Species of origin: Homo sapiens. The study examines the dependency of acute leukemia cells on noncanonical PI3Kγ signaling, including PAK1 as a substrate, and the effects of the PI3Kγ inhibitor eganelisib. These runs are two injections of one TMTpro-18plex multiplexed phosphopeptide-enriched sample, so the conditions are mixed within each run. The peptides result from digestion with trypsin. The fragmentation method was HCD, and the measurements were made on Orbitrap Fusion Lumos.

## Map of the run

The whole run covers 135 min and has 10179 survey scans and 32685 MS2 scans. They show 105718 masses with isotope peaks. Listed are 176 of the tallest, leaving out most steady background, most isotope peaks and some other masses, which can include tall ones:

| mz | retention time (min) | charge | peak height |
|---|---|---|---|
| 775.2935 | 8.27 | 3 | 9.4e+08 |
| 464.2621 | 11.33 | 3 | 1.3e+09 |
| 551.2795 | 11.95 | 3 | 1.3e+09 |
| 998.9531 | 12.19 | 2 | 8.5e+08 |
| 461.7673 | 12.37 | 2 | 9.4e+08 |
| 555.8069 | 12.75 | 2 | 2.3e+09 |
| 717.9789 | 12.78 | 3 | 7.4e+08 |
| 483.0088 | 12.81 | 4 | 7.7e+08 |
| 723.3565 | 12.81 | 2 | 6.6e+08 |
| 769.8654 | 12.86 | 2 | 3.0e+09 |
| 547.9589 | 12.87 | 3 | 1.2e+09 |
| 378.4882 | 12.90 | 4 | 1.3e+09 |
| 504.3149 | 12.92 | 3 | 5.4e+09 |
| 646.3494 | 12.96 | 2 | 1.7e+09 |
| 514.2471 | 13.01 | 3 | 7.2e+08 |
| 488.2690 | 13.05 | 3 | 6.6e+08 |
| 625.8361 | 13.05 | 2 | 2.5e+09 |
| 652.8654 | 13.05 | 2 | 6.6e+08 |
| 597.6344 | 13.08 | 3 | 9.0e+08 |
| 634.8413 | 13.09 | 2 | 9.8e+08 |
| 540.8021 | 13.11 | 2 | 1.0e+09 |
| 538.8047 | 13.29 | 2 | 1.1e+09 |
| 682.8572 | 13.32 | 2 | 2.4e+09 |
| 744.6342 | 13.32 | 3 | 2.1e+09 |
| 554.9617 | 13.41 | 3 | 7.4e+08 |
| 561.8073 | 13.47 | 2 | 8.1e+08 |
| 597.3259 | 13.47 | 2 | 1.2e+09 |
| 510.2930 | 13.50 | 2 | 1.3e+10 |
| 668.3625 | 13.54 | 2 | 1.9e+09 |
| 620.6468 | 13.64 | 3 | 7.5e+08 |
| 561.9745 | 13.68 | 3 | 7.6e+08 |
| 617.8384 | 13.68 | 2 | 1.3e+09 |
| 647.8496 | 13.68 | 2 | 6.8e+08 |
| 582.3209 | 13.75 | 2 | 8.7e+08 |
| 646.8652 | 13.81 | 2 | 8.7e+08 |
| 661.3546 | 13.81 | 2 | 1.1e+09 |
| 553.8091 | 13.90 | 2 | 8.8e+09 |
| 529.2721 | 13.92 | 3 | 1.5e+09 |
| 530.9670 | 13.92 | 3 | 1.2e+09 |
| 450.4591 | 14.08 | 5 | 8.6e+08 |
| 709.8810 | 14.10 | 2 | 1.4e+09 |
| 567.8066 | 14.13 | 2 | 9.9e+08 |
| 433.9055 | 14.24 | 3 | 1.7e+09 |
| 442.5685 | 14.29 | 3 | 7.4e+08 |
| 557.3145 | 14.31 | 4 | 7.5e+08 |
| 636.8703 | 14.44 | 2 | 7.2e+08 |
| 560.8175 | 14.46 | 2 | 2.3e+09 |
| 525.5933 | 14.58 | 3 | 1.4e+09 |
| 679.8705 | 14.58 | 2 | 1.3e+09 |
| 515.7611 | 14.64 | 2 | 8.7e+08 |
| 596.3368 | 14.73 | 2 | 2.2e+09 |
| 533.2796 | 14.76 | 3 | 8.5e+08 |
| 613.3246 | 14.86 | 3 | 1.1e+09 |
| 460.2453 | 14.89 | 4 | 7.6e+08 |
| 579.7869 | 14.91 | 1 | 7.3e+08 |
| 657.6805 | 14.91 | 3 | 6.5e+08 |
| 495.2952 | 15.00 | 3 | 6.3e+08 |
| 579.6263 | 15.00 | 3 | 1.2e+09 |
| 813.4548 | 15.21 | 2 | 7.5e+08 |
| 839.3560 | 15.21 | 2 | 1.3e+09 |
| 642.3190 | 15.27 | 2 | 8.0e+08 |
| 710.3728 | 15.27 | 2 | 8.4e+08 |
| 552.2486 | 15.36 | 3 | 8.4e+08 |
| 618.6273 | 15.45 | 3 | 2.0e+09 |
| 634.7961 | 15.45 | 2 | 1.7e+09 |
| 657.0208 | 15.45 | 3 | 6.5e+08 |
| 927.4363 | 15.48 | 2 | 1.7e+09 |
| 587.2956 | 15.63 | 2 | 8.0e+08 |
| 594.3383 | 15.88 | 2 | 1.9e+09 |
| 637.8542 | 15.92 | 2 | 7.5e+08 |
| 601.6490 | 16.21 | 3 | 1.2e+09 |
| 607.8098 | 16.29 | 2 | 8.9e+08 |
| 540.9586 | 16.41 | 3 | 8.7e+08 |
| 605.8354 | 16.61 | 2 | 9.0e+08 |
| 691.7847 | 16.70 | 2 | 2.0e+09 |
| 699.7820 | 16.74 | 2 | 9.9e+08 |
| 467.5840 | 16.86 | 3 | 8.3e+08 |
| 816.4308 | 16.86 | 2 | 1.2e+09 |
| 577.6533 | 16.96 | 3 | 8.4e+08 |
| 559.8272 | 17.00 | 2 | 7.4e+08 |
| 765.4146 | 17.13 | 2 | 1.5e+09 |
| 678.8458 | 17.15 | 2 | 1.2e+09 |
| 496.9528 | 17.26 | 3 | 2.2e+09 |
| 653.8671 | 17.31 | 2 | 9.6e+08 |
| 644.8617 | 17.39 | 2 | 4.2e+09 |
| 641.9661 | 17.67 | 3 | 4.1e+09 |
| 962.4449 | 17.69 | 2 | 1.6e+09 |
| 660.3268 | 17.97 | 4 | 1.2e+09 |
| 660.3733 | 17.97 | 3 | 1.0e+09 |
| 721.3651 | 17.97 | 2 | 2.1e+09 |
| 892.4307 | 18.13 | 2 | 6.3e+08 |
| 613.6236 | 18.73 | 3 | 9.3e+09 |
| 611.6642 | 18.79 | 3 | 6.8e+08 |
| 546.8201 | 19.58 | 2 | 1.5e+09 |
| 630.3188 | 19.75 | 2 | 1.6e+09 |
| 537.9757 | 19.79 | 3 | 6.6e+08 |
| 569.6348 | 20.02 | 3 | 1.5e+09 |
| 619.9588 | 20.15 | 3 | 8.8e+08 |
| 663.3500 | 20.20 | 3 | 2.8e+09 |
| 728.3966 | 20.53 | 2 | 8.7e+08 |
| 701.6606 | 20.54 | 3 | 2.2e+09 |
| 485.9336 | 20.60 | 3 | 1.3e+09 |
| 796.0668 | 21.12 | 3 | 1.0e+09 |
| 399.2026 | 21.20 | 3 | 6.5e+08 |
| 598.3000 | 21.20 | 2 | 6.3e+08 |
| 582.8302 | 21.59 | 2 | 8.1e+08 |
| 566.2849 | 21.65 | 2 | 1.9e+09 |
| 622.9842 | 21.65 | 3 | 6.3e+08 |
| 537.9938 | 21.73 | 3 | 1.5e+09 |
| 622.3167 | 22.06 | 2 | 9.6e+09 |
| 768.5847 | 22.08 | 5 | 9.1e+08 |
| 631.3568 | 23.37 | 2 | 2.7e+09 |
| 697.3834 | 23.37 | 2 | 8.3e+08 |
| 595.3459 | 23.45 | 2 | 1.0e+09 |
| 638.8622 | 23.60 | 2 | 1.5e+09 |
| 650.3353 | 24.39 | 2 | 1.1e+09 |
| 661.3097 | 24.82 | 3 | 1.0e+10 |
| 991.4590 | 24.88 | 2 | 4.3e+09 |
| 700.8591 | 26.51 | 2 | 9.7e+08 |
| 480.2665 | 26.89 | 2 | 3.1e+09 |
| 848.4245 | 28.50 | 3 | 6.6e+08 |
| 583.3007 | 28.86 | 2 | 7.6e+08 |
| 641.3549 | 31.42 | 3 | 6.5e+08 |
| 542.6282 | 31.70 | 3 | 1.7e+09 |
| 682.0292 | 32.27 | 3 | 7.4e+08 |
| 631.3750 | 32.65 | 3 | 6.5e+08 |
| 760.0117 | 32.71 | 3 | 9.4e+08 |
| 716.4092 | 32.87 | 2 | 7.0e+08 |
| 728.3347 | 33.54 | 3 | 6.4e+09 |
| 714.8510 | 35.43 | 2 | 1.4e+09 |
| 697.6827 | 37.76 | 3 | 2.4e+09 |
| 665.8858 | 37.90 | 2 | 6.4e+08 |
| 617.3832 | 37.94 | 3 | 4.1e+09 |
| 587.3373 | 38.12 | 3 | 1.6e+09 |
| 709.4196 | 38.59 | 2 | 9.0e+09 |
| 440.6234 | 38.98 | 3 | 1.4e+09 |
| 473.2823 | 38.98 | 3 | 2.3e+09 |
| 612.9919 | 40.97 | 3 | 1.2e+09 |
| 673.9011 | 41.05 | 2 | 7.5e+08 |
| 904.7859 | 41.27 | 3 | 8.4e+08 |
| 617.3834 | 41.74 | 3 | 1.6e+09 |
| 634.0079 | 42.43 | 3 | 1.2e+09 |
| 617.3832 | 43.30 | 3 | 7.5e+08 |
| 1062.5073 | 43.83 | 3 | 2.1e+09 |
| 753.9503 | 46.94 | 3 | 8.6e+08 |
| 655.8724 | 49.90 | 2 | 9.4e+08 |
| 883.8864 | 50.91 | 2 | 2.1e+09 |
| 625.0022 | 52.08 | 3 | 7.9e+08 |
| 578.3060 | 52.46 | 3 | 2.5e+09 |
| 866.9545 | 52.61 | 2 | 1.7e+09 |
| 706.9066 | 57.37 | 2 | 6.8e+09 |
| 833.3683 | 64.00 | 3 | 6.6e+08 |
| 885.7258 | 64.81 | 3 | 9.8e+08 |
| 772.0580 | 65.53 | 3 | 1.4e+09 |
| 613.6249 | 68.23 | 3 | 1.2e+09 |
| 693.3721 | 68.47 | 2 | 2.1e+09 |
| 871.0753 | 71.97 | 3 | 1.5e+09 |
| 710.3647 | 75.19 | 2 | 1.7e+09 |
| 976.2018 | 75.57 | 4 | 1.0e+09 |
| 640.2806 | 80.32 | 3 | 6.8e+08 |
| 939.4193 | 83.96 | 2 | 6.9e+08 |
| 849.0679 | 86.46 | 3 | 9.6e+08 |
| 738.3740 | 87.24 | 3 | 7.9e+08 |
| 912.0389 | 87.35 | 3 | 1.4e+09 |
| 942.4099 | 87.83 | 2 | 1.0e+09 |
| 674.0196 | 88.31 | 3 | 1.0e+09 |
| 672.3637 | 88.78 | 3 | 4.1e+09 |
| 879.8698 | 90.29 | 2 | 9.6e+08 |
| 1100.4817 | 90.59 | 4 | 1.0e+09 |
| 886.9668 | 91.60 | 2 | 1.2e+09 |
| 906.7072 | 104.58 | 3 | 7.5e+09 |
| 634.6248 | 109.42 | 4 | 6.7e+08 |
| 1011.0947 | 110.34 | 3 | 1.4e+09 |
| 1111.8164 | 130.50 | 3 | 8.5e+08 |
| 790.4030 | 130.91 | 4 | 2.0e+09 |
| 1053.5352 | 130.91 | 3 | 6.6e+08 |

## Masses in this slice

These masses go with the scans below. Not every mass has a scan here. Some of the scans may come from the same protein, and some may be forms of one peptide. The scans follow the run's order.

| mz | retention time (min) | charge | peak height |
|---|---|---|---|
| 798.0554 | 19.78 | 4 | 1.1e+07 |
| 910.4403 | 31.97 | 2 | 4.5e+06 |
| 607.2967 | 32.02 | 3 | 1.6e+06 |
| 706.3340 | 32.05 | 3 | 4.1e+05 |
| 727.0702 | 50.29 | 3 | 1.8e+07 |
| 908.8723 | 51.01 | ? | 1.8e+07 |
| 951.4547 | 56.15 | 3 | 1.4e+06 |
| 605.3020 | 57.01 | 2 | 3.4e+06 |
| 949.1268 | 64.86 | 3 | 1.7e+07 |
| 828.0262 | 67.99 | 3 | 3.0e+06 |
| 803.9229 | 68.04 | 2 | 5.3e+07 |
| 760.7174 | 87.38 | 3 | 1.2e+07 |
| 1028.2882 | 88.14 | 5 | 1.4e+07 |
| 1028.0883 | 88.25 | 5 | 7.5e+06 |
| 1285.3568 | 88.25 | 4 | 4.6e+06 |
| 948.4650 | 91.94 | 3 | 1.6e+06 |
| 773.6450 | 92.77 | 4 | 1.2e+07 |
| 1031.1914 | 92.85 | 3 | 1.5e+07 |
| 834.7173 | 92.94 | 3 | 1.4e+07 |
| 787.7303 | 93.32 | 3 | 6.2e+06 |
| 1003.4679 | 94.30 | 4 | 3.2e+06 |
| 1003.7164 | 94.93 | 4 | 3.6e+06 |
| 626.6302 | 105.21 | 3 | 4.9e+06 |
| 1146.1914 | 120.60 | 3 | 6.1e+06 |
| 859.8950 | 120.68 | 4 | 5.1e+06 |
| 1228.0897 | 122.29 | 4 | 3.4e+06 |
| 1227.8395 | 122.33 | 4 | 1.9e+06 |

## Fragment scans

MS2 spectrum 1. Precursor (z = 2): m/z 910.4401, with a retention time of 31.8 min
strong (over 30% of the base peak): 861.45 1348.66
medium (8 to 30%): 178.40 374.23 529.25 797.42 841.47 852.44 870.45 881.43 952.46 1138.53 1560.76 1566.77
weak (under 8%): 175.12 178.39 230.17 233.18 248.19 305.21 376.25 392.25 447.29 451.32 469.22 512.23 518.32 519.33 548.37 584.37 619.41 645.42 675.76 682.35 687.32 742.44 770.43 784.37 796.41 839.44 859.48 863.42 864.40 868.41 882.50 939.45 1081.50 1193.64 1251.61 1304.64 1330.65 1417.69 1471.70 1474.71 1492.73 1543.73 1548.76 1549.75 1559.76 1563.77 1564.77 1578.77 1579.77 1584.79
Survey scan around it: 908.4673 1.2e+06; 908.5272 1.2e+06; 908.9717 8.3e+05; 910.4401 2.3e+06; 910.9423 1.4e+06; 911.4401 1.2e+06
Best candidate: (tmtpro)-S(ph)PLGEAPPGTPPC(cam)R
Reliability: high, 99%
Protein: Zinc finger protein 428 (ZNF428, Q96B54)
Fragment matches: 175.12: y1, 529.25: y4, 687.32: y6, 784.37: y7, 881.43: y8, 952.46: y9, 1081.50: y10, 1138.53: y11, 1251.61: y12, 1348.66: y13, 682.35: b3, 868.41: b5, 939.45: b6, 512.23: y4-NH3, 863.42: y8-H2O, 864.40: y8-NH3, 1330.65: y13-H2O, 584.37: b3-H3PO4, 770.43: b5-H3PO4, 841.47: b6-H3PO4, 1193.64: b10-H3PO4, 861.45: prec-H3PO4^2+, 305.21: cleaved tag

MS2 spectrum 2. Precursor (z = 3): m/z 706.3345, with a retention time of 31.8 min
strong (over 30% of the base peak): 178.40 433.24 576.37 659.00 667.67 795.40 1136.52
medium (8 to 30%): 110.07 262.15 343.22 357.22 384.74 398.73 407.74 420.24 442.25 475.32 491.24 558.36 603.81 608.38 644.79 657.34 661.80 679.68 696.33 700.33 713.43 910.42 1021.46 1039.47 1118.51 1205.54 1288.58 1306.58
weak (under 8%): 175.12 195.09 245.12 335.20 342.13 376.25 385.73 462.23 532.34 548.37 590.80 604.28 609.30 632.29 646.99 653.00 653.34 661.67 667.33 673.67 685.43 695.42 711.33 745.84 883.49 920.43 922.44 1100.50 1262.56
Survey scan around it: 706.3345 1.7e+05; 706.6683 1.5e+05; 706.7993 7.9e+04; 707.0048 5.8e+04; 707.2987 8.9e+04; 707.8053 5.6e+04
Best candidate: (tmtpro)-AVTHTS(ph)PEDVSFAESR
Reliability: high, 98%
Protein: Tubulin-specific chaperone D (TBCD, Q9BTW9)
Fragment matches: 175.12: y1, 262.15: y2, 462.23: y4, 609.30: y5, 696.33: y6, 795.40: y7, 910.42: y8, 1039.47: y9, 1136.52: y10, 376.25: b1, 475.32: b2, 576.37: b3, 713.43: b4, 357.22: b4^2+, 407.74: b5^2+, 491.24: b6^2+, 604.28: b8^2+, 661.80: b9^2+, 711.33: b10^2+, 245.12: y2-NH3, 1021.46: y9-H2O, 1118.51: y10-H2O, 1205.54: y11-H3PO4, 1306.58: y12-H3PO4, 558.36: b3-H2O, 695.42: b4-H2O, 398.73: b5-H2O^2+, 883.49: b6-H3PO4, 442.25: b6-H3PO4^2+, 745.84: b11-H2O^2+, 548.37: a3, 685.43: a4, 673.67: prec-H3PO4^3+, 700.33: prec-H2O^3+, 342.13: internal-PED, 110.07: Imm-H

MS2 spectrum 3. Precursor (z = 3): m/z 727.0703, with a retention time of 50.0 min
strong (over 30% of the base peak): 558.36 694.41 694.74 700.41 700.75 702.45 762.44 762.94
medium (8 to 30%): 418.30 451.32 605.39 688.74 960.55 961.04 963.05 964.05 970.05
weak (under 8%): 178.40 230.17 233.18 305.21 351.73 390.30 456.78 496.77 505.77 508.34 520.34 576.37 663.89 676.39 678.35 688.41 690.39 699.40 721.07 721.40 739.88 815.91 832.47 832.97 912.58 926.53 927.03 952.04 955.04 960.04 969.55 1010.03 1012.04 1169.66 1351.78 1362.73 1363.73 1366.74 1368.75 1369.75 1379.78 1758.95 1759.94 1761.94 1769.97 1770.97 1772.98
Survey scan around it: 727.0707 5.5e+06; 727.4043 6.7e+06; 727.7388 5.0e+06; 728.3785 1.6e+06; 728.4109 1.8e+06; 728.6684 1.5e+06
Best candidate: (tmtpro)-IGT(ph)PTRPC(cam)PLPPGK(tmtpro)
Reliability: fairly high, 95%
Protein: Epidermal growth factor receptor substrate 15 (EPS15, P42566)
Fragment matches: 451.32: y1, 508.34: y2, 605.39: y3, 702.45: y4, 351.73: y4^2+, 912.58: y6, 1169.66: y8, 762.44: y11^2+, 418.30: b1, 505.77: b6^2+, 832.47: y13-H3PO4^2+, 558.36: b3-H3PO4, 456.78: b6-H3PO4^2+, 496.77: b6-H2O^2+, 1379.78: b10-H3PO4, 690.39: b10-H3PO4^2+, 390.30: a1, 694.41: prec-H3PO4^3+, 721.07: prec-H2O^3+, 721.40: prec-NH3^3+, 305.21: cleaved tag, 694.74: prec-H3PO4^3+ iso1, 762.94: y11^2+ iso1, 832.97: y13-H3PO4^2+ iso1

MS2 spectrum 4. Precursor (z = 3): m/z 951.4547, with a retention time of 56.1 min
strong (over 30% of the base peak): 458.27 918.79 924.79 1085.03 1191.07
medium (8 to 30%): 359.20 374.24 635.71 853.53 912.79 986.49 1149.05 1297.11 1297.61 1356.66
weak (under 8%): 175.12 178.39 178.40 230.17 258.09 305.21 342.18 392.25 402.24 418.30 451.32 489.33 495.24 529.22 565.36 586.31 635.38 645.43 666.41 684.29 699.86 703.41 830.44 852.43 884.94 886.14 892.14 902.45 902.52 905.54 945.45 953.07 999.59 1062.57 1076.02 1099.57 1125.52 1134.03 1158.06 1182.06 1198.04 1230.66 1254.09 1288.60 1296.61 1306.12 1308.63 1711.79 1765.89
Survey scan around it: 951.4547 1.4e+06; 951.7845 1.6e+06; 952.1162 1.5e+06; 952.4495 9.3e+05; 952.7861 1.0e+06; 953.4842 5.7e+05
Best candidate: (tmtpro)-S(ph)PDSC(cam)RPQALPC(cam)LPSTQDVPSR
Reliability: fairly high, 90%
Protein: Inversin (INVS, Q9Y283)
Fragment matches: 175.12: y1, 359.20: y3, 458.27: y4, 986.49: y9, 1099.57: y10, 1356.66: y12, 1765.89: y16, 1085.03: y19^2+, 1191.07: y21^2+, 684.29: b3, 1198.04: b18^2+, 342.18: y3-NH3, 1076.02: y19-H2O^2+, 1134.03: y20-NH3^2+, 1182.06: y21-H2O^2+, 586.31: b3-H3PO4, 495.24: b6-H3PO4^2+, 699.86: b10-H3PO4^2+, 884.94: b13-H3PO4^2+, 1149.05: b18-H3PO4^2+, 918.79: prec-H3PO4^3+, 945.45: prec-H2O^3+, 258.09: internal-PC(cam), 529.22: internal-PSTQD, 305.21: cleaved tag

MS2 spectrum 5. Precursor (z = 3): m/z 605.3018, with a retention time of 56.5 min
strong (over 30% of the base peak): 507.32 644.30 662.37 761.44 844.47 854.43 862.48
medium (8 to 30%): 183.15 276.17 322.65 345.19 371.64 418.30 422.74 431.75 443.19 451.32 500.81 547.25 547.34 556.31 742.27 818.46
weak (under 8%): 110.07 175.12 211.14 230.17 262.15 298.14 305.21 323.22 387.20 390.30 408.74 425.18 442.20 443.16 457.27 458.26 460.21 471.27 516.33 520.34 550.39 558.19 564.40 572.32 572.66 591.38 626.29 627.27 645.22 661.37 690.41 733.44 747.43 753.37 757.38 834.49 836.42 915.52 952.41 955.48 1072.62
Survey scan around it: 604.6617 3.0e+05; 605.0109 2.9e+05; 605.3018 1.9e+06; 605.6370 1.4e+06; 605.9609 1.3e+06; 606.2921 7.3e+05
Best candidate: (tmtpro)-IEDVTPIPSDS(ph)TR
Reliability: fairly high, 95%
Protein: Small ribosomal subunit protein uS11 (RPS14, P62263)
Fragment matches: 175.12: y1, 276.17: y2, 443.16: y3, 558.19: y4, 645.22: y5, 742.27: y6, 371.64: y6^2+, 952.41: y8, 418.30: b1, 547.34: b2, 662.37: b3, 761.44: b4, 862.48: b5, 1072.62: b7, 345.19: y3-H3PO4, 460.21: y4-H3PO4, 547.25: y5-H3PO4, 644.30: y6-H3PO4, 322.65: y6-H3PO4^2+, 757.38: y7-H3PO4, 854.43: y8-H3PO4, 955.48: y9-H3PO4, 844.47: b5-H2O, 390.30: a1, 733.44: a4, 834.49: a5, 183.15: internal-PI-CO, 211.14: internal-PI, 305.21: cleaved tag

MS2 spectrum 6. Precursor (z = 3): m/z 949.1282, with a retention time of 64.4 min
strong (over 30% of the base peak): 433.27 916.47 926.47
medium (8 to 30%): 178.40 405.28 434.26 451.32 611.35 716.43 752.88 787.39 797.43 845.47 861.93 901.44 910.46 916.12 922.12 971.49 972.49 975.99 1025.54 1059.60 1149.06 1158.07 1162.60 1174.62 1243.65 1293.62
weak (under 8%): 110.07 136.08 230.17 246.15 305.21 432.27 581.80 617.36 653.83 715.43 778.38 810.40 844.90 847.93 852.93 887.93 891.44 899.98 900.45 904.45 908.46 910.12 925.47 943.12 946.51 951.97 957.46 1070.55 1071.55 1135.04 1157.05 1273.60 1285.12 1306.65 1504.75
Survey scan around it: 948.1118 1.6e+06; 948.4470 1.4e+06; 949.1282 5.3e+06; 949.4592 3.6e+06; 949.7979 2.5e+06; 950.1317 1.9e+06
Best candidate: (tmtpro)-QPSVETLDS(ph)PTGSHVEWC(cam)K(tmtpro)
Reliability: high, 99%
Protein: Phosphatidylinositol-3-phosphate phosphatase MTMR1 (MTMR1, Q13613)
Fragment matches: 451.32: y1, 611.35: y2, 797.43: y3, 926.47: y4, 1025.54: y5, 1162.60: y6, 581.80: y6^2+, 1306.65: y8, 653.83: y8^2+, 1504.75: y10, 752.88: y10^2+, 433.27: b1, 617.36: b3, 716.43: b4, 845.47: b5, 946.51: b6, 1059.60: b7, 1174.62: b8, 908.46: y4-H2O, 787.39: y11-H3PO4^2+, 844.90: y12-H3PO4^2+, 901.44: y13-H3PO4^2+, 951.97: y14-H3PO4^2+, 1158.07: y18-H3PO4^2+, 1243.65: b9-H3PO4, 861.93: b14-H3PO4^2+, 975.99: b16-H3PO4^2+, 405.28: a1, 916.47: prec-H3PO4^3+, 943.12: prec-H2O^3+, 110.07: Imm-H, 305.21: cleaved tag

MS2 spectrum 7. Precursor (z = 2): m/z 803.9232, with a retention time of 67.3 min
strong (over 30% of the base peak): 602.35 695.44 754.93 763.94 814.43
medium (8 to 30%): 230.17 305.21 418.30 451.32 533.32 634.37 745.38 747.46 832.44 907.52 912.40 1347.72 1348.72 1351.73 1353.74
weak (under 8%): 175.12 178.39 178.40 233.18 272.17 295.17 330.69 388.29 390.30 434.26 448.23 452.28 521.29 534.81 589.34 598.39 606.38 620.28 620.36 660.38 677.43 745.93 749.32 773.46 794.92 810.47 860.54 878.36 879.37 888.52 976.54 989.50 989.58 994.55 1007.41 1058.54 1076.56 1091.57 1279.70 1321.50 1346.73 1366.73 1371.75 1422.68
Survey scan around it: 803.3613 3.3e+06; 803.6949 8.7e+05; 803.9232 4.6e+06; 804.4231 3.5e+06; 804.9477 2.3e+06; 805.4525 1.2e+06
Best candidate: (tmtpro)-LDS(ph)PDPFK(tmtpro)
Reliability: high, 99%
Protein: Epidermal growth factor receptor substrate 15 (EPS15, P42566)
Fragment matches: 451.32: y1, 598.39: y2, 695.44: y3, 810.47: y4, 907.52: y5, 418.30: b1, 533.32: b2, 912.40: b5, 677.43: y3-H2O, 976.54: y6-H3PO4, 1091.57: y7-H3PO4, 602.35: b3-H3PO4, 814.43: b5-H3PO4, 1058.54: b7-H3PO4, 390.30: a1, 754.93: prec-H3PO4^2+, 794.92: prec-H2O^2+, 305.21: cleaved tag

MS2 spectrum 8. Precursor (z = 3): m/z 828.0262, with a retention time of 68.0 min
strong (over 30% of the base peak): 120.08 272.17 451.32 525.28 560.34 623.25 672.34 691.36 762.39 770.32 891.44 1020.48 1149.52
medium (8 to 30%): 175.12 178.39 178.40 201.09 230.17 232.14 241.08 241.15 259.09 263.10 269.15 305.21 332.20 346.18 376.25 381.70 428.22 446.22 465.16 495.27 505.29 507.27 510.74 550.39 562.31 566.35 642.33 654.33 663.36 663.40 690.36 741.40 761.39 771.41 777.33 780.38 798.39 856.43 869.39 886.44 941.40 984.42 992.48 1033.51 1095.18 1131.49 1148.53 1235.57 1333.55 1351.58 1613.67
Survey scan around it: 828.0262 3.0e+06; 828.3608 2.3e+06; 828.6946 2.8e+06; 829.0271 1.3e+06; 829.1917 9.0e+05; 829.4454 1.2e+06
Best candidate: (tmtpro)-AEGEAEEESDFDVFPSS(ph)PR
Reliability: fairly high, 90%
Also possible: (tmtpro)-AEGEAEEESDFDVFPS(ph)SPR - very low, 5%
Protein: Hsp90 co-chaperone Cdc37-like 1 (CDC37L1, Q7L3B6)
Fragment matches (best match): 175.12: y1, 272.17: y2, 623.25: y5, 770.32: y6, 869.39: y7, 984.42: y8, 1131.49: y9, 1333.55: y11, 376.25: b1, 505.29: b2, 562.31: b3, 691.36: b4, 762.39: b5, 891.44: b6, 1020.48: b7, 1149.52: b8, 1351.58: b10, 1613.67: b12, 428.22: y4-H3PO4, 525.28: y5-H3PO4, 672.34: y6-H3PO4, 771.41: y7-H3PO4, 886.44: y8-H3PO4, 1033.51: y9-H3PO4, 1148.53: y10-H3PO4, 1235.57: y11-H3PO4, 663.36: a4, 992.48: a7, 201.09: internal-EA, 241.08: internal-EE-H2O, 259.09: internal-EE, 263.10: internal-DF, 465.16: internal-SDFD, 120.08: Imm-F, 305.21: cleaved tag

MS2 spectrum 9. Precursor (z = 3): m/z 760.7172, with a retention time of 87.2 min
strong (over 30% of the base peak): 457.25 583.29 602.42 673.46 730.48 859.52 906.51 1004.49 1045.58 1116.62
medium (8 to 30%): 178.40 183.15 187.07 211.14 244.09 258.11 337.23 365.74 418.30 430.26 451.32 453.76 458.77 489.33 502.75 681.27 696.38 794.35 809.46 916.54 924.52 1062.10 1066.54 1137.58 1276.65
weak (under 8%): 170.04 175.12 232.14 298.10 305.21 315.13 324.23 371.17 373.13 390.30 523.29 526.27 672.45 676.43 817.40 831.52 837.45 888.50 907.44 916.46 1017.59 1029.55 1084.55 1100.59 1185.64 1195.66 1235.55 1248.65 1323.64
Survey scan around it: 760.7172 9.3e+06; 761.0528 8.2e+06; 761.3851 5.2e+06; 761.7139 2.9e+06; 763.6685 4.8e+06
Best candidate: (tmtpro)-LALAGEGEAC(cam)PLLGS(ph)PGAGR
Reliability: high, 99%
Protein: Interleukin-17 receptor A (IL17RA, Q96F46)
Fragment matches: 175.12: y1, 232.14: y2, 457.25: y5, 681.27: y7, 794.35: y8, 907.44: y9, 1004.49: y10, 502.75: y10^2+, 1235.55: y12, 418.30: b1, 489.33: b2, 602.42: b3, 673.46: b4, 730.48: b5, 859.52: b6, 916.54: b7, 1045.58: b8, 1116.62: b9, 1276.65: b10, 526.27: y6-H3PO4, 583.29: y7-H3PO4, 696.38: y8-H3PO4, 809.46: y9-H3PO4, 906.51: y10-H3PO4, 453.76: y10-H3PO4^2+, 1066.54: y11-H3PO4, 1137.58: y12-H3PO4, 1323.64: y14-H3PO4, 390.30: a1, 831.52: a6, 1017.59: a8, 1248.65: a10, 183.15: internal-PL-CO, 187.07: internal-GE, 211.14: internal-PL, 244.09: internal-GEG, 258.11: internal-AGE, 315.13: internal-AGEG, 324.23: internal-PLL, 371.17: internal-C(cam)PL, 373.13: internal-GEGE, 305.21: cleaved tag

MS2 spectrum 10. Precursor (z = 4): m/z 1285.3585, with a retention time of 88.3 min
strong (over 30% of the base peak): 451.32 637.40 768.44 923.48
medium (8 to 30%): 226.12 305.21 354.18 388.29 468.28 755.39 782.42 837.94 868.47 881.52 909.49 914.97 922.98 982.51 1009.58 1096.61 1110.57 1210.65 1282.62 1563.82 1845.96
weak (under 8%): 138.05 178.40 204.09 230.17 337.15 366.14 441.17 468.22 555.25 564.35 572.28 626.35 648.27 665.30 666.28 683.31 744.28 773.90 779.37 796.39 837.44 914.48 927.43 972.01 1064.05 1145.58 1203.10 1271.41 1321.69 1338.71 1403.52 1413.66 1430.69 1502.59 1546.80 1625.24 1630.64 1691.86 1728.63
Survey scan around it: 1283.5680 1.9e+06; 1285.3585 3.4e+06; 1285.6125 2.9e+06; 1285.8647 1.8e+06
Best candidate: (tmtpro)-YGTELNQGDMK(tmtpro)PPSYDS(ph)DEGNETEVQPQQNSQLMWK(tmtpro) at M+2
Reliability: low, 55%
Also possible: (tmtpro)-YGTELNQGDMK(tmtpro)PPSYDSDEGNET(ph)EVQPQQNSQLMWK(tmtpro) at M+2 - very low, 35%; (tmtpro)-YGTELNQGDMK(tmtpro)PPSYDSDEGN(deam)ET(ph)EVQPQQNSQLMWK(tmtpro) at M+1 - very low, 5%
Protein: Striatin (STRN, O43815)
Fragment matches (best match): 451.32: y1, 637.40: y2, 768.44: y3, 881.52: y4, 1009.58: y5, 1096.61: y6, 1210.65: y7, 1338.71: y8, 1563.82: y10, 782.42: y10^2+, 468.28: b1, 626.35: b3, 755.39: b4, 868.47: b5, 982.51: b6, 1110.57: b7, 1282.62: b9, 1413.66: b10, 1845.96: b11, 923.48: b11^2+, 972.01: b12^2+, 1064.05: b14^2+, 1145.58: b15^2+, 1203.10: b16^2+, 1321.69: y8-NH3, 1546.80: y10-NH3, 773.90: y10-NH3^2+, 837.44: y11-H2O^2+, 914.48: b11-H2O^2+, 914.97: b11-NH3^2+, 226.12: internal-QP, 354.18: internal-QPQ, 468.22: internal-PQQN, 555.25: internal-PQQNS, 564.35: internal-MK(tmtpro), 683.31: internal-PQQNSQ, 305.21: cleaved tag, 837.94: y11-H2O^2+ iso1

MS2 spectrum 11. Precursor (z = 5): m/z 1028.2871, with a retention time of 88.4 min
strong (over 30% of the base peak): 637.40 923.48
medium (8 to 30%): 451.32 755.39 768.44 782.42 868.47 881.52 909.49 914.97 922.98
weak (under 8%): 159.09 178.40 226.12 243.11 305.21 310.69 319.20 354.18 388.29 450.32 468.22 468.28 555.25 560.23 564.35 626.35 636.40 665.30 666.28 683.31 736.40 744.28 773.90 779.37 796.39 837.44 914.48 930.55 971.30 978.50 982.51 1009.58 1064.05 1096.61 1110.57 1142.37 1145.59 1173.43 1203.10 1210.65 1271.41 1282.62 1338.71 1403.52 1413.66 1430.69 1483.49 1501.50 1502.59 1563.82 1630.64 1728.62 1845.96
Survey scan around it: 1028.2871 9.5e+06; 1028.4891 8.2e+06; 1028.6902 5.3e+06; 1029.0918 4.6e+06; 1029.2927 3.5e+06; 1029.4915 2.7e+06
Best candidate: (tmtpro)-YGTELNQGDMK(tmtpro)PPSYDS(ph)DEGNETEVQPQQNSQLMWK(tmtpro) at M+1
Reliability: low, 55%
Also possible: (tmtpro)-YGTELNQGDMK(tmtpro)PPSYDSDEGNET(ph)EVQPQQNSQLMWK(tmtpro) at M+1 - very low, 35%
Protein: Striatin (STRN, O43815)
Fragment matches (best match): 451.32: y1, 637.40: y2, 319.20: y2^2+, 768.44: y3, 881.52: y4, 1009.58: y5, 1096.61: y6, 1210.65: y7, 1338.71: y8, 1563.82: y10, 782.42: y10^2+, 468.28: b1, 626.35: b3, 755.39: b4, 868.47: b5, 982.51: b6, 1110.57: b7, 1282.62: b9, 1413.66: b10, 1845.96: b11, 923.48: b11^2+, 1064.05: b14^2+, 1145.59: b15^2+, 1203.10: b16^2+, 310.69: y2-NH3^2+, 773.90: y10-NH3^2+, 837.44: y11-H2O^2+, 914.48: b11-H2O^2+, 914.97: b11-NH3^2+, 226.12: internal-QP, 243.11: internal-NQ, 354.18: internal-QPQ, 468.22: internal-PQQN, 555.25: internal-PQQNS, 560.23: internal-PPSYD, 564.35: internal-MK(tmtpro), 683.31: internal-PQQNSQ, 736.40: internal-GDMK(tmtpro), 159.09: Imm-W, 305.21: cleaved tag

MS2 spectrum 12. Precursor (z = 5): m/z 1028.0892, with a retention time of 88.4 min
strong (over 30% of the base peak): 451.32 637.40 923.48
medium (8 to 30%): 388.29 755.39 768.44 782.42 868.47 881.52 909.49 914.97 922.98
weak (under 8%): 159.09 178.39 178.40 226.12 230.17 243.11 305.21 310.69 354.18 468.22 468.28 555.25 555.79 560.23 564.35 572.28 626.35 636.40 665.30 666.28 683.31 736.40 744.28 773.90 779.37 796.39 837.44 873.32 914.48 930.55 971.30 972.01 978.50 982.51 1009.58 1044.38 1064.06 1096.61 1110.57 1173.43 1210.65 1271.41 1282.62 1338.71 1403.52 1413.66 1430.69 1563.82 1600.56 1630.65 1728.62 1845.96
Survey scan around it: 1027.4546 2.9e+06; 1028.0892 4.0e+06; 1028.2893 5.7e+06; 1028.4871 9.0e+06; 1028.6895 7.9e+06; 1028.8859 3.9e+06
Best candidate: (tmtpro)-YGTELNQGDMK(tmtpro)PPSYDS(ph)DEGNETEVQPQQNSQLMWK(tmtpro)
Reliability: low, 55%
Also possible: (tmtpro)-YGTELNQGDMK(tmtpro)PPSYDSDEGNET(ph)EVQPQQNSQLMWK(tmtpro) - very low, 25%; (tmtpro)-YGTELNQGDMK(tmtpro)PPS(ph)YDSDEGNETEVQPQQNSQLMWK(tmtpro) - very low, 10%; (tmtpro)-YGTELNQGDMK(tmtpro)PPSY(ph)DSDEGNETEVQPQQNSQLMWK(tmtpro) - very low, 10%
Protein: Striatin (STRN, O43815)
Fragment matches (best match): 451.32: y1, 637.40: y2, 768.44: y3, 881.52: y4, 1009.58: y5, 1096.61: y6, 1210.65: y7, 1338.71: y8, 1563.82: y10, 782.42: y10^2+, 468.28: b1, 626.35: b3, 755.39: b4, 868.47: b5, 982.51: b6, 1110.57: b7, 1282.62: b9, 1413.66: b10, 1845.96: b11, 923.48: b11^2+, 972.01: b12^2+, 1064.06: b14^2+, 310.69: y2-NH3^2+, 773.90: y10-NH3^2+, 837.44: y11-H2O^2+, 914.48: b11-H2O^2+, 914.97: b11-NH3^2+, 226.12: internal-QP, 243.11: internal-NQ, 354.18: internal-QPQ, 468.22: internal-PQQN, 555.25: internal-PQQNS, 560.23: internal-PPSYD, 564.35: internal-MK(tmtpro), 683.31: internal-PQQNSQ, 736.40: internal-GDMK(tmtpro), 159.09: Imm-W, 305.21: cleaved tag

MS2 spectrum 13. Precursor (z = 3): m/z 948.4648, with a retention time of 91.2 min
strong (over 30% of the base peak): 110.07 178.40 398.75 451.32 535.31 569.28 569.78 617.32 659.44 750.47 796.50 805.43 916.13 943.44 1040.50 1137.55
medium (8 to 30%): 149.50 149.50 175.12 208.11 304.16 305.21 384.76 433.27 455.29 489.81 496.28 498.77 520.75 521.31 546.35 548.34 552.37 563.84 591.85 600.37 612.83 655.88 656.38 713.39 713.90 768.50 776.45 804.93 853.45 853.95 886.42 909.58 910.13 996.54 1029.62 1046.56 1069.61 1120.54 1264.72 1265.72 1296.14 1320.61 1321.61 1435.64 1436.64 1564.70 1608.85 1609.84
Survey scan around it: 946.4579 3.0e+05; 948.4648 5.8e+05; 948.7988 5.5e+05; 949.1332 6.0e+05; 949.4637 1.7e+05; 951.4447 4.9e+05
Best candidate: (tmtpro)-QLLHLC(cam)LQDGGS(ph)PPGPGDLAEER
Reliability: high, 99%
Protein: Signal-induced proliferation-associated protein 1 (SIPA1, Q96FS4)
Fragment matches: 175.12: y1, 304.16: y2, 617.32: y5, 886.42: y8, 943.44: y9, 1040.50: y10, 520.75: y10^2+, 1137.55: y11, 569.28: y11^2+, 433.27: b1, 546.35: b2, 659.44: b3, 796.50: b4, 398.75: b4^2+, 909.58: b5, 455.29: b5^2+, 1069.61: b6, 535.31: b6^2+, 591.85: b7^2+, 655.88: b8^2+, 713.39: b9^2+, 1320.61: y14-H3PO4, 1435.64: y15-H3PO4, 1608.85: b12-H3PO4, 804.93: b12-H3PO4^2+, 853.45: b13-H3PO4^2+, 768.50: a4, 110.07: Imm-H, 305.21: cleaved tag, 569.78: y11^2+ iso1, 713.90: b9^2+ iso1, 853.95: b13-H3PO4^2+ iso1, 1321.61: y14-H3PO4 iso1, 1436.64: y15-H3PO4 iso1, 1609.84: b12-H3PO4 iso1

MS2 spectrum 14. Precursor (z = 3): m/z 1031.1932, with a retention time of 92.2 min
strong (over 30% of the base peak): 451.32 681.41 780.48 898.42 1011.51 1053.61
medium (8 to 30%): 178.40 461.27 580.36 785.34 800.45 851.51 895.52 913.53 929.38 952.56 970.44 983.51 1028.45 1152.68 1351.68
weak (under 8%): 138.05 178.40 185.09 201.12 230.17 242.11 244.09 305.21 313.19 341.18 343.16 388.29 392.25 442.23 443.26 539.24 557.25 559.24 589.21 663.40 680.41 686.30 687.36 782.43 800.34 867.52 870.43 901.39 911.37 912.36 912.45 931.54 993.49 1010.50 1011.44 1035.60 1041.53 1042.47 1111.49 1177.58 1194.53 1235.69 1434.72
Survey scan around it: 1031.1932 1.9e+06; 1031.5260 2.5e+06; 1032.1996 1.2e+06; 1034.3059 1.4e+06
Best candidate: (tmtpro)-SS(ph)PELLPSGVTDENEVTTAVTEK(tmtpro)
Reliability: high, 99%
Protein: Epidermal growth factor receptor substrate 15 (EPS15, P42566)
Fragment matches: 451.32: y1, 580.36: y2, 681.41: y3, 780.48: y4, 851.51: y5, 952.56: y6, 1053.61: y7, 1152.68: y8, 392.25: b1, 559.24: b2, 785.34: b4, 898.42: b5, 1011.51: b6, 1351.68: b10, 663.40: y3-H2O, 1035.60: y7-H2O, 461.27: b2-H3PO4, 687.36: b4-H3PO4, 800.45: b5-H3PO4, 913.53: b6-H3PO4, 993.49: b6-H2O, 1177.58: b8-H2O, 1434.72: b11-H2O, 870.43: a5, 983.51: a6, 185.09: internal-PS, 201.12: internal-VT, 242.11: internal-PSG, 244.09: internal-EN, 341.18: internal-PSGV, 343.16: internal-NEV, 442.23: internal-PSGVT, 557.25: internal-PSGVTD, 305.21: cleaved tag

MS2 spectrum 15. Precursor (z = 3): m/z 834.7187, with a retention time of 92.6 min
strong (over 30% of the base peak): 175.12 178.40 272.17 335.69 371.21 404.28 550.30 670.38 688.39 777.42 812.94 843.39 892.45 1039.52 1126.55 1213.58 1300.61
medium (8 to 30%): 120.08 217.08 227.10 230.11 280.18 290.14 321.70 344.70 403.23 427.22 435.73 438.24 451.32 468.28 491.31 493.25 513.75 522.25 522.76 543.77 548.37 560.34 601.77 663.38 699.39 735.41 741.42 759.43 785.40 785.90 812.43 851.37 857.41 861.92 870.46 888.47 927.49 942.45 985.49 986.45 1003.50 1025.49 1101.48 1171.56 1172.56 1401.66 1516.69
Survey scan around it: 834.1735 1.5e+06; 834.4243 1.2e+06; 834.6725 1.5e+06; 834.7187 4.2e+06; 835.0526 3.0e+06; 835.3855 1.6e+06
Best candidate: (tmtpro)-VSS(ph)QAEDTSSSFDNLFIDR
Reliability: high, 98%
Protein: DNA-directed RNA polymerase II subunit GRINL1A (POLR2M, P0CAP2)
Fragment matches: 175.12: y1, 290.14: y2, 403.23: y3, 550.30: y4, 663.38: y5, 777.42: y6, 892.45: y7, 1039.52: y8, 1126.55: y9, 1213.58: y10, 1300.61: y11, 1401.66: y12, 1516.69: y13, 404.28: b1, 491.31: b2, 857.41: b5, 986.45: b6, 1101.48: b7, 560.34: b3-H3PO4, 688.39: b4-H3PO4, 759.43: b5-H3PO4, 888.47: b6-H3PO4, 1003.50: b7-H3PO4, 217.08: internal-DT, 120.08: Imm-F

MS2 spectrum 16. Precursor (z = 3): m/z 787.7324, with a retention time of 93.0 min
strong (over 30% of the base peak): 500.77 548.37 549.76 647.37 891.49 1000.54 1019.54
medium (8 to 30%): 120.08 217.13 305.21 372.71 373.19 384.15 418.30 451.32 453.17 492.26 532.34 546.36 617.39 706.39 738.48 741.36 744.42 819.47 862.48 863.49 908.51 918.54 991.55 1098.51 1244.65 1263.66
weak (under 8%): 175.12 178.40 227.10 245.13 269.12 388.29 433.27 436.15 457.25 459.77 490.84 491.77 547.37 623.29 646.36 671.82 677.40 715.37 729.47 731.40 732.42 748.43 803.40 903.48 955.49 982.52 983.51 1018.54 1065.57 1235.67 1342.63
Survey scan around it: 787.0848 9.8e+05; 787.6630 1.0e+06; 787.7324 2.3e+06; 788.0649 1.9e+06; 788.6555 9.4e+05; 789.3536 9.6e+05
Best candidate: (tmtpro)-LNDPFQPFPGNDS(ph)PK(tmtpro)
Reliability: high, 99%
Protein: Epidermal growth factor receptor substrate 15 (EPS15, P42566)
Fragment matches: 451.32: y1, 548.37: y2, 715.37: y3, 1098.51: y7, 549.76: y7^2+, 623.29: y8^2+, 1342.63: y9, 671.82: y9^2+, 418.30: b1, 532.34: b2, 647.37: b3, 744.42: b4, 891.49: b5, 1019.54: b6, 1263.66: b8, 617.39: y3-H3PO4, 732.42: y4-H3PO4, 903.48: y6-H3PO4, 1000.54: y7-H3PO4, 500.77: y7-H3PO4^2+, 1244.65: y9-H3PO4, 863.49: a5, 991.55: a6, 1235.67: a8, 217.13: internal-PF-CO, 245.13: internal-PF, 269.12: internal-PGN, 373.19: internal-PFQ, 384.15: internal-PGND, 120.08: Imm-F, 305.21: cleaved tag

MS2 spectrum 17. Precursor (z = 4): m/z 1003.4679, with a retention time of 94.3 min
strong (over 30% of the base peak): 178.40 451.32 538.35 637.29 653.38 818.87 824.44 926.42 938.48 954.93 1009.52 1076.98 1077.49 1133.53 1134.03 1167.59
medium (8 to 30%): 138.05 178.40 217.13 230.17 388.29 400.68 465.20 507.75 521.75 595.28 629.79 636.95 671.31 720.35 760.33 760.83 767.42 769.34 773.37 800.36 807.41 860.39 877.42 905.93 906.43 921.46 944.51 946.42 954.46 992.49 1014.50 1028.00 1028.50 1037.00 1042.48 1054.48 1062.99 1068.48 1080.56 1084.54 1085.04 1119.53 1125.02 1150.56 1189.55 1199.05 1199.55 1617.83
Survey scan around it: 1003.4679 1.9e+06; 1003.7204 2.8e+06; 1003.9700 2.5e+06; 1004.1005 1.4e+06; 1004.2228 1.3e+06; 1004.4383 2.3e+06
Best candidate: (tmtpro)-RGS(ph)DELFSTC(cam)VTNGPFIMSSN(deam)SASAANGNDSK(tmtpro)
Reliability: medium, 75%
Also possible: (tmtpro)-RGS(ph)DELFSTC(cam)VTNGPFIMSSNSASAANGNDSK(tmtpro) at M+1 - very low, 15%
Protein: Polypyrimidine tract-binding protein 1 (PTBP1, P26599)
Fragment matches (best match): 451.32: y1, 538.35: y2, 653.38: y3, 767.42: y4, 824.44: y5, 938.48: y6, 1009.52: y7, 1080.56: y8, 1167.59: y9, 800.36: b4, 400.68: b4^2+, 465.20: b5^2+, 1042.48: b6, 521.75: b6^2+, 1189.55: b7, 595.28: b7^2+, 769.34: b10^2+, 818.87: b11^2+, 926.42: b13^2+, 954.93: b14^2+, 1076.98: b16^2+, 1133.53: b17^2+, 1199.05: b18^2+, 807.41: y5-NH3, 921.46: y6-NH3, 992.49: y7-NH3, 1150.56: y9-NH3, 944.51: b6-H3PO4, 629.79: b8-H2O^2+, 720.35: b10-H3PO4^2+, 760.33: b10-H2O^2+, 760.83: b10-NH3^2+, 860.39: b12-H2O^2+, 877.42: b13-H3PO4^2+, 905.93: b14-H3PO4^2+, 946.42: b14-NH3^2+, 954.46: b15-H3PO4^2+, 1028.00: b16-H3PO4^2+, 1068.48: b16-NH3^2+, 1084.54: b17-H3PO4^2+, 1125.02: b17-NH3^2+, 1014.50: a6, 906.43: b14-H3PO4^2+ iso1, 1028.50: b16-H3PO4^2+ iso1, 1077.49: b16^2+ iso1, 1085.04: b17-H3PO4^2+ iso1, 1134.03: b17^2+ iso1, 1199.55: b18^2+ iso1

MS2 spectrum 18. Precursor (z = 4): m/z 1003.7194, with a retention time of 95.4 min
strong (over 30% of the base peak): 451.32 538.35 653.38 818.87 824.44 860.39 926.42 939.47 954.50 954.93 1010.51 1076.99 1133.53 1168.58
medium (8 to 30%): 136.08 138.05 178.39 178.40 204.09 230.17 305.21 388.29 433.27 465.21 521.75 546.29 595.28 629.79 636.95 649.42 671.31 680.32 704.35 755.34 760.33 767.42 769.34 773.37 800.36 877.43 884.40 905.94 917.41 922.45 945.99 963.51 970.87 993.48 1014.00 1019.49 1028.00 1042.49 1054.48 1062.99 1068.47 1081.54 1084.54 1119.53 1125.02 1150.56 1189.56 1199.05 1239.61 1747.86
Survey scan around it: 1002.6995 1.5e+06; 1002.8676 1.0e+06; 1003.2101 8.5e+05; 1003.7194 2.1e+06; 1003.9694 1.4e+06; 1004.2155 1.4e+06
Best candidate: (tmtpro)-RGS(ph)DELFSTC(cam)VTNGPFIMSSNSASAAN(deam)GNDSK(tmtpro) at M+1
Reliability: fairly high, 90%
Protein: Polypyrimidine tract-binding protein 1 (PTBP1, P26599)
Fragment matches: 451.32: y1, 538.35: y2, 653.38: y3, 767.42: y4, 824.44: y5, 939.47: y6, 1010.51: y7, 1081.54: y8, 1168.58: y9, 1239.61: y10, 800.36: b4, 465.21: b5^2+, 1042.49: b6, 521.75: b6^2+, 1189.56: b7, 595.28: b7^2+, 769.34: b10^2+, 818.87: b11^2+, 926.42: b13^2+, 954.93: b14^2+, 1076.99: b16^2+, 1133.53: b17^2+, 1199.05: b18^2+, 922.45: y6-NH3, 993.48: y7-NH3, 1150.56: y9-H2O, 546.29: b7-H3PO4^2+, 629.79: b8-H2O^2+, 680.32: b9-H2O^2+, 760.33: b10-H2O^2+, 860.39: b12-H2O^2+, 877.43: b13-H3PO4^2+, 917.41: b13-H2O^2+, 905.94: b14-H3PO4^2+, 1028.00: b16-H3PO4^2+, 1068.47: b16-NH3^2+, 1084.54: b17-H3PO4^2+, 1125.02: b17-NH3^2+, 305.21: cleaved tag

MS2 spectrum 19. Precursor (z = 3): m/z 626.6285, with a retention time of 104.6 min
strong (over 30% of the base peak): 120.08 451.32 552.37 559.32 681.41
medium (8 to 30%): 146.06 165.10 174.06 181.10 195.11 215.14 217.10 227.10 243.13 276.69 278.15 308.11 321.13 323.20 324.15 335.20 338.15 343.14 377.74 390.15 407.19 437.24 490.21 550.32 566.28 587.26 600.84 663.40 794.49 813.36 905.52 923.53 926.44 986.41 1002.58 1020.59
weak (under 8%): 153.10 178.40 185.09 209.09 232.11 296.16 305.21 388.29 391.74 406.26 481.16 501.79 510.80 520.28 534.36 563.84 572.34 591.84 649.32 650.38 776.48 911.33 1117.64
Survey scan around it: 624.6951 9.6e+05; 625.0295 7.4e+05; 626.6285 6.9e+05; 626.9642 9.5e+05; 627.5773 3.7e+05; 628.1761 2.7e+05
Best candidate: (ac)-MFC(cam)VT(ph)PPELETK(tmtpro)
Reliability: high, 99%
Protein: Phosphoribosyl pyrophosphate synthase-associated protein 2 (PRPSAP2, O60256)
Fragment matches: 451.32: y1, 552.37: y2, 276.69: y2^2+, 681.41: y3, 794.49: y4, 923.53: y5, 1020.59: y6, 510.80: y6^2+, 1117.64: y7, 559.32: y7^2+, 174.06: b1, 321.13: b2, 481.16: b3, 534.36: y2-H2O, 663.40: y3-H2O, 776.48: y4-H2O, 905.52: y5-H2O, 1002.58: y6-H2O, 501.79: y6-H2O^2+, 550.32: y7-H2O^2+, 600.84: y8-H3PO4^2+, 650.38: y9-H3PO4^2+, 986.41: b8-H3PO4, 146.06: a1, 195.11: internal-PP, 209.09: internal-PE-H2O, 215.14: internal-EL-CO, 227.10: internal-PE, 243.13: internal-EL, 308.11: internal-FC(cam), 324.15: internal-PPE, 437.24: internal-PPEL, 566.28: internal-PPELE, 120.08: Imm-F, 305.21: cleaved tag

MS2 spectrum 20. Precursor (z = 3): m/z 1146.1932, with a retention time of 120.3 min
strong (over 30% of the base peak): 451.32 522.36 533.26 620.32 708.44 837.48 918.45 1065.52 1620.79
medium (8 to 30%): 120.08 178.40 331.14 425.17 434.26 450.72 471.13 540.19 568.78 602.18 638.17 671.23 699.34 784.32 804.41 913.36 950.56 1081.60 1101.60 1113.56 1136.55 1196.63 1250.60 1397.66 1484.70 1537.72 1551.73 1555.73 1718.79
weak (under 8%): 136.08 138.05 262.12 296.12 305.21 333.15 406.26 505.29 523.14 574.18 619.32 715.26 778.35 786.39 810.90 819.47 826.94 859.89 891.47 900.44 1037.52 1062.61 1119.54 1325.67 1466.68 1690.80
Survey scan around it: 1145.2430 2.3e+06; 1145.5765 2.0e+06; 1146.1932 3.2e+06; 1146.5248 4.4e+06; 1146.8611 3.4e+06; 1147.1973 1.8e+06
Best candidate: (tmtpro)-EADPSNFANFSAYPS(ph)EEDMIEWAK(tmtpro)
Reliability: high, 99%
Protein: Epidermal growth factor receptor substrate 15 (EPS15, P42566)
Fragment matches: 451.32: y1, 522.36: y2, 708.44: y3, 837.48: y4, 950.56: y5, 1081.60: y6, 1196.63: y7, 1325.67: y8, 859.89: y11^2+, 434.26: b1, 505.29: b2, 620.32: b3, 804.41: b5, 918.45: b6, 1065.52: b7, 1136.55: b8, 1250.60: b9, 1397.66: b10, 1484.70: b11, 1555.73: b12, 1718.79: b13, 819.47: y4-H2O, 1620.79: y11-H3PO4, 810.90: y11-H3PO4^2+, 786.39: b5-H2O, 900.44: b6-H2O, 1119.54: b8-NH3, 1466.68: b11-H2O, 1537.72: b12-H2O, 406.26: a1, 1037.52: a7, 1690.80: a13, 262.12: internal-NF, 333.15: internal-NFA, 523.14: internal-PS(ph)EE, 638.17: internal-PS(ph)EED, 120.08: Imm-F, 136.08: Imm-Y, 305.21: cleaved tag

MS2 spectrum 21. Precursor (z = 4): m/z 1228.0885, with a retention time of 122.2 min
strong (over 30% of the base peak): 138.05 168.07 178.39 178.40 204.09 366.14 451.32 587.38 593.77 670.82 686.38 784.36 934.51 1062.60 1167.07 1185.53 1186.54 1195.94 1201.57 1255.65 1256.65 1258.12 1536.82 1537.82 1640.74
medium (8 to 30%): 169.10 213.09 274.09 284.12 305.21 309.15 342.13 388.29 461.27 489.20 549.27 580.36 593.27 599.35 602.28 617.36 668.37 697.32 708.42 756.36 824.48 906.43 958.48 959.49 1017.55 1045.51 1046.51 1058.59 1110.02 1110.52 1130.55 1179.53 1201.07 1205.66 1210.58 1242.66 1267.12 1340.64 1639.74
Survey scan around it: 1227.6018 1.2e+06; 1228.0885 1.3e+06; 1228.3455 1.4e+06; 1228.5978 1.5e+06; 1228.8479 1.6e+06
Best candidate: (tmtpro)-FATSLPHFPGC(cam)AGPTEDELSLPEGPSVPS(ph)SSLPQTPEQEK(tmtpro)
Reliability: medium, 80%
Also possible: anything else - very low, 20%
Protein: WD repeat-containing protein 62 (WDR62, O43379), if the peptide is right
Fragment matches: 451.32: y1, 580.36: y2, 708.42: y3, 934.51: y5, 906.43: y13^2+, 824.48: b5, 1058.59: b7, 1205.66: b8, 1110.02: b18^2+, 1017.55: y6-H2O, 1242.66: y8-H2O, 1201.07: b20-H2O^2+, 305.21: cleaved tag, 1110.52: b18^2+ iso1, 1201.57: b20-H2O^2+ iso1

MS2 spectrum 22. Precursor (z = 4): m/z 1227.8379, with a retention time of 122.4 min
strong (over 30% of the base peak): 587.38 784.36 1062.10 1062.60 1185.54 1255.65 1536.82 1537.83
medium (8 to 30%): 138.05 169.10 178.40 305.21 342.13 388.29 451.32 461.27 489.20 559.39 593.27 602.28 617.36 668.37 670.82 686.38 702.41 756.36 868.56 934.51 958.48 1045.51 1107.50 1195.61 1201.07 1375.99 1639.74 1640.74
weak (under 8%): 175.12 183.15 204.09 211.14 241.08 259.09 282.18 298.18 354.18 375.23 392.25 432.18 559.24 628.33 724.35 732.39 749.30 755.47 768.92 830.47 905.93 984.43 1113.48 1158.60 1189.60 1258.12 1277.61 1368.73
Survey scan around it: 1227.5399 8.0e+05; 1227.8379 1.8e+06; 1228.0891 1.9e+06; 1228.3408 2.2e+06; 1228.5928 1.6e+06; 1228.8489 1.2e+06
Best candidate: (tmtpro)-SS(ph)PQPPEGLTEMEEEEEEEQDPGK(tmtpro)PALPLSPEDLESLR at M+1
Reliability: fairly high, 90%
Protein: Interleukin-17 receptor A (IL17RA, Q96F46)
Fragment matches: 175.12: y1, 375.23: y3, 617.36: y5, 732.39: y6, 958.48: y8, 1045.51: y9, 1158.60: y10, 1255.65: y11, 628.33: y11^2+, 1368.73: y12, 1536.82: y14, 768.92: y14^2+, 1062.10: y17^2+, 392.25: b1, 559.24: b2, 784.36: b4, 1107.50: b7, 1277.61: b9, 461.27: b2-H3PO4, 686.38: b4-H3PO4, 756.36: a4, 169.10: internal-PA, 183.15: internal-LP-CO, 211.14: internal-LP, 241.08: internal-EE-H2O, 259.09: internal-EE, 282.18: internal-PAL, 298.18: internal-PLS, 342.13: internal-PED, 587.38: internal-PGK(tmtpro), 702.41: internal-DPGK(tmtpro), 755.47: internal-PGK(tmtpro)PA, 868.56: internal-PGK(tmtpro)PAL, 305.21: cleaved tag, 1062.60: y17^2+ iso1, 1537.83: y14 iso1

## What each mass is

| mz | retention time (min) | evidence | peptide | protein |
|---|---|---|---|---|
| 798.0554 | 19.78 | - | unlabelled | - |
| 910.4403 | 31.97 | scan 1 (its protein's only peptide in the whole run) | (tmtpro)-S(ph)PLGEAPPGTPPC(cam)R | ZNF428 (rests on one peptide) |
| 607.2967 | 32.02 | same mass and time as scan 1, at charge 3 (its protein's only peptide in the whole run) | (tmtpro)-S(ph)PLGEAPPGTPPC(cam)R | ZNF428 (rests on one peptide) |
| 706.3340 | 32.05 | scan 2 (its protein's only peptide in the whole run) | (tmtpro)-AVTHTS(ph)PEDVSFAESR | TBCD (rests on one peptide) |
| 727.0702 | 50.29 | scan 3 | (tmtpro)-IGT(ph)PTRPC(cam)PLPPGK(tmtpro) | EPS15 |
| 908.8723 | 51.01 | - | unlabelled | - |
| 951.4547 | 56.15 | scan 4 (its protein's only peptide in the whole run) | (tmtpro)-S(ph)PDSC(cam)RPQALPC(cam)LPSTQDVPSR | INVS (rests on one peptide) |
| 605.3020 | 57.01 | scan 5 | (tmtpro)-IEDVTPIPSDS(ph)TR | RPS14 |
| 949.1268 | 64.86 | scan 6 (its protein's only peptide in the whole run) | (tmtpro)-QPSVETLDS(ph)PTGSHVEWC(cam)K(tmtpro) | MTMR1 (rests on one peptide) |
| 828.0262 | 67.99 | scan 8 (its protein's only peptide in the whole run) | (tmtpro)-AEGEAEEESDFDVFPSS(ph)PR (site uncertain) | CDC37L1 (rests on one peptide) |
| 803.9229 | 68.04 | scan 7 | (tmtpro)-LDS(ph)PDPFK(tmtpro) | EPS15 |
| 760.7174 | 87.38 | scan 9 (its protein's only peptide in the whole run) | (tmtpro)-LALAGEGEAC(cam)PLLGS(ph)PGAGR | IL17RA (rests on one peptide) |
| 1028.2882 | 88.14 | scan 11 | (tmtpro)-YGTELNQGDMK(tmtpro)PPSYDS(ph)DEGNETEVQPQQNSQLMWK(tmtpro) at M+1 (site uncertain) | STRN |
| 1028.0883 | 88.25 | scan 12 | (tmtpro)-YGTELNQGDMK(tmtpro)PPSYDS(ph)DEGNETEVQPQQNSQLMWK(tmtpro) (site uncertain) | STRN |
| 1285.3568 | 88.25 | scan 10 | (tmtpro)-YGTELNQGDMK(tmtpro)PPSYDS(ph)DEGNETEVQPQQNSQLMWK(tmtpro) at M+2 (modification uncertain) | STRN |
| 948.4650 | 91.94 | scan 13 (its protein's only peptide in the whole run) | (tmtpro)-QLLHLC(cam)LQDGGS(ph)PPGPGDLAEER | SIPA1 (rests on one peptide) |
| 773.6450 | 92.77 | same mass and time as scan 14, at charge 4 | (tmtpro)-SS(ph)PELLPSGVTDENEVTTAVTEK(tmtpro) | EPS15 |
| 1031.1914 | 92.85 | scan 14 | (tmtpro)-SS(ph)PELLPSGVTDENEVTTAVTEK(tmtpro) | EPS15 |
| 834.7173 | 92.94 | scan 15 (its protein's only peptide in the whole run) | (tmtpro)-VSS(ph)QAEDTSSSFDNLFIDR | POLR2M (rests on one peptide) |
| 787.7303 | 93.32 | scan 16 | (tmtpro)-LNDPFQPFPGNDS(ph)PK(tmtpro) | EPS15 |
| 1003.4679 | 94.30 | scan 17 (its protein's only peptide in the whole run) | (tmtpro)-RGS(ph)DELFSTC(cam)VTNGPFIMSSN(deam)SASAANGNDSK(tmtpro) (uncertain) | PTBP1 (rests on one peptide) |
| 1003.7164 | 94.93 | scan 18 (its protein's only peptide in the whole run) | (tmtpro)-RGS(ph)DELFSTC(cam)VTNGPFIMSSNSASAAN(deam)GNDSK(tmtpro) at M+1 | PTBP1 (rests on one peptide) |
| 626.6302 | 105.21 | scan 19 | (ac)-MFC(cam)VT(ph)PPELETK(tmtpro) | PRPSAP2 |
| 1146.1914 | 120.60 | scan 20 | (tmtpro)-EADPSNFANFSAYPS(ph)EEDMIEWAK(tmtpro) | EPS15 |
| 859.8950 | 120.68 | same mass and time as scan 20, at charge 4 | (tmtpro)-EADPSNFANFSAYPS(ph)EEDMIEWAK(tmtpro) | EPS15 |
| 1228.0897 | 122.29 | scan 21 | (tmtpro)-FATSLPHFPGC(cam)AGPTEDELSLPEGPSVPS(ph)SSLPQTPEQEK(tmtpro) (uncertain) | WDR62, if the peptide is right |
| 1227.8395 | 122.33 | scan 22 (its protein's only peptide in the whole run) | (tmtpro)-SS(ph)PQPPEGLTEMEEEEEEEQDPGK(tmtpro)PALPLSPEDLESLR at M+1 | IL17RA (rests on one peptide) |

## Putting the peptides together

- Scans 3, 7, 14, 16 and 20: 5 peptides of Epidermal growth factor receptor substrate 15 (EPS15, P42566). These scans cover residues 562-584, 775-788, 794-816 and 837-860 of its 896 residues.
- Scans 9 and 22: 2 peptides of Interleukin-17 receptor A (IL17RA, Q96F46). These scans cover residues 694-713 and 800-837 of its 866 residues.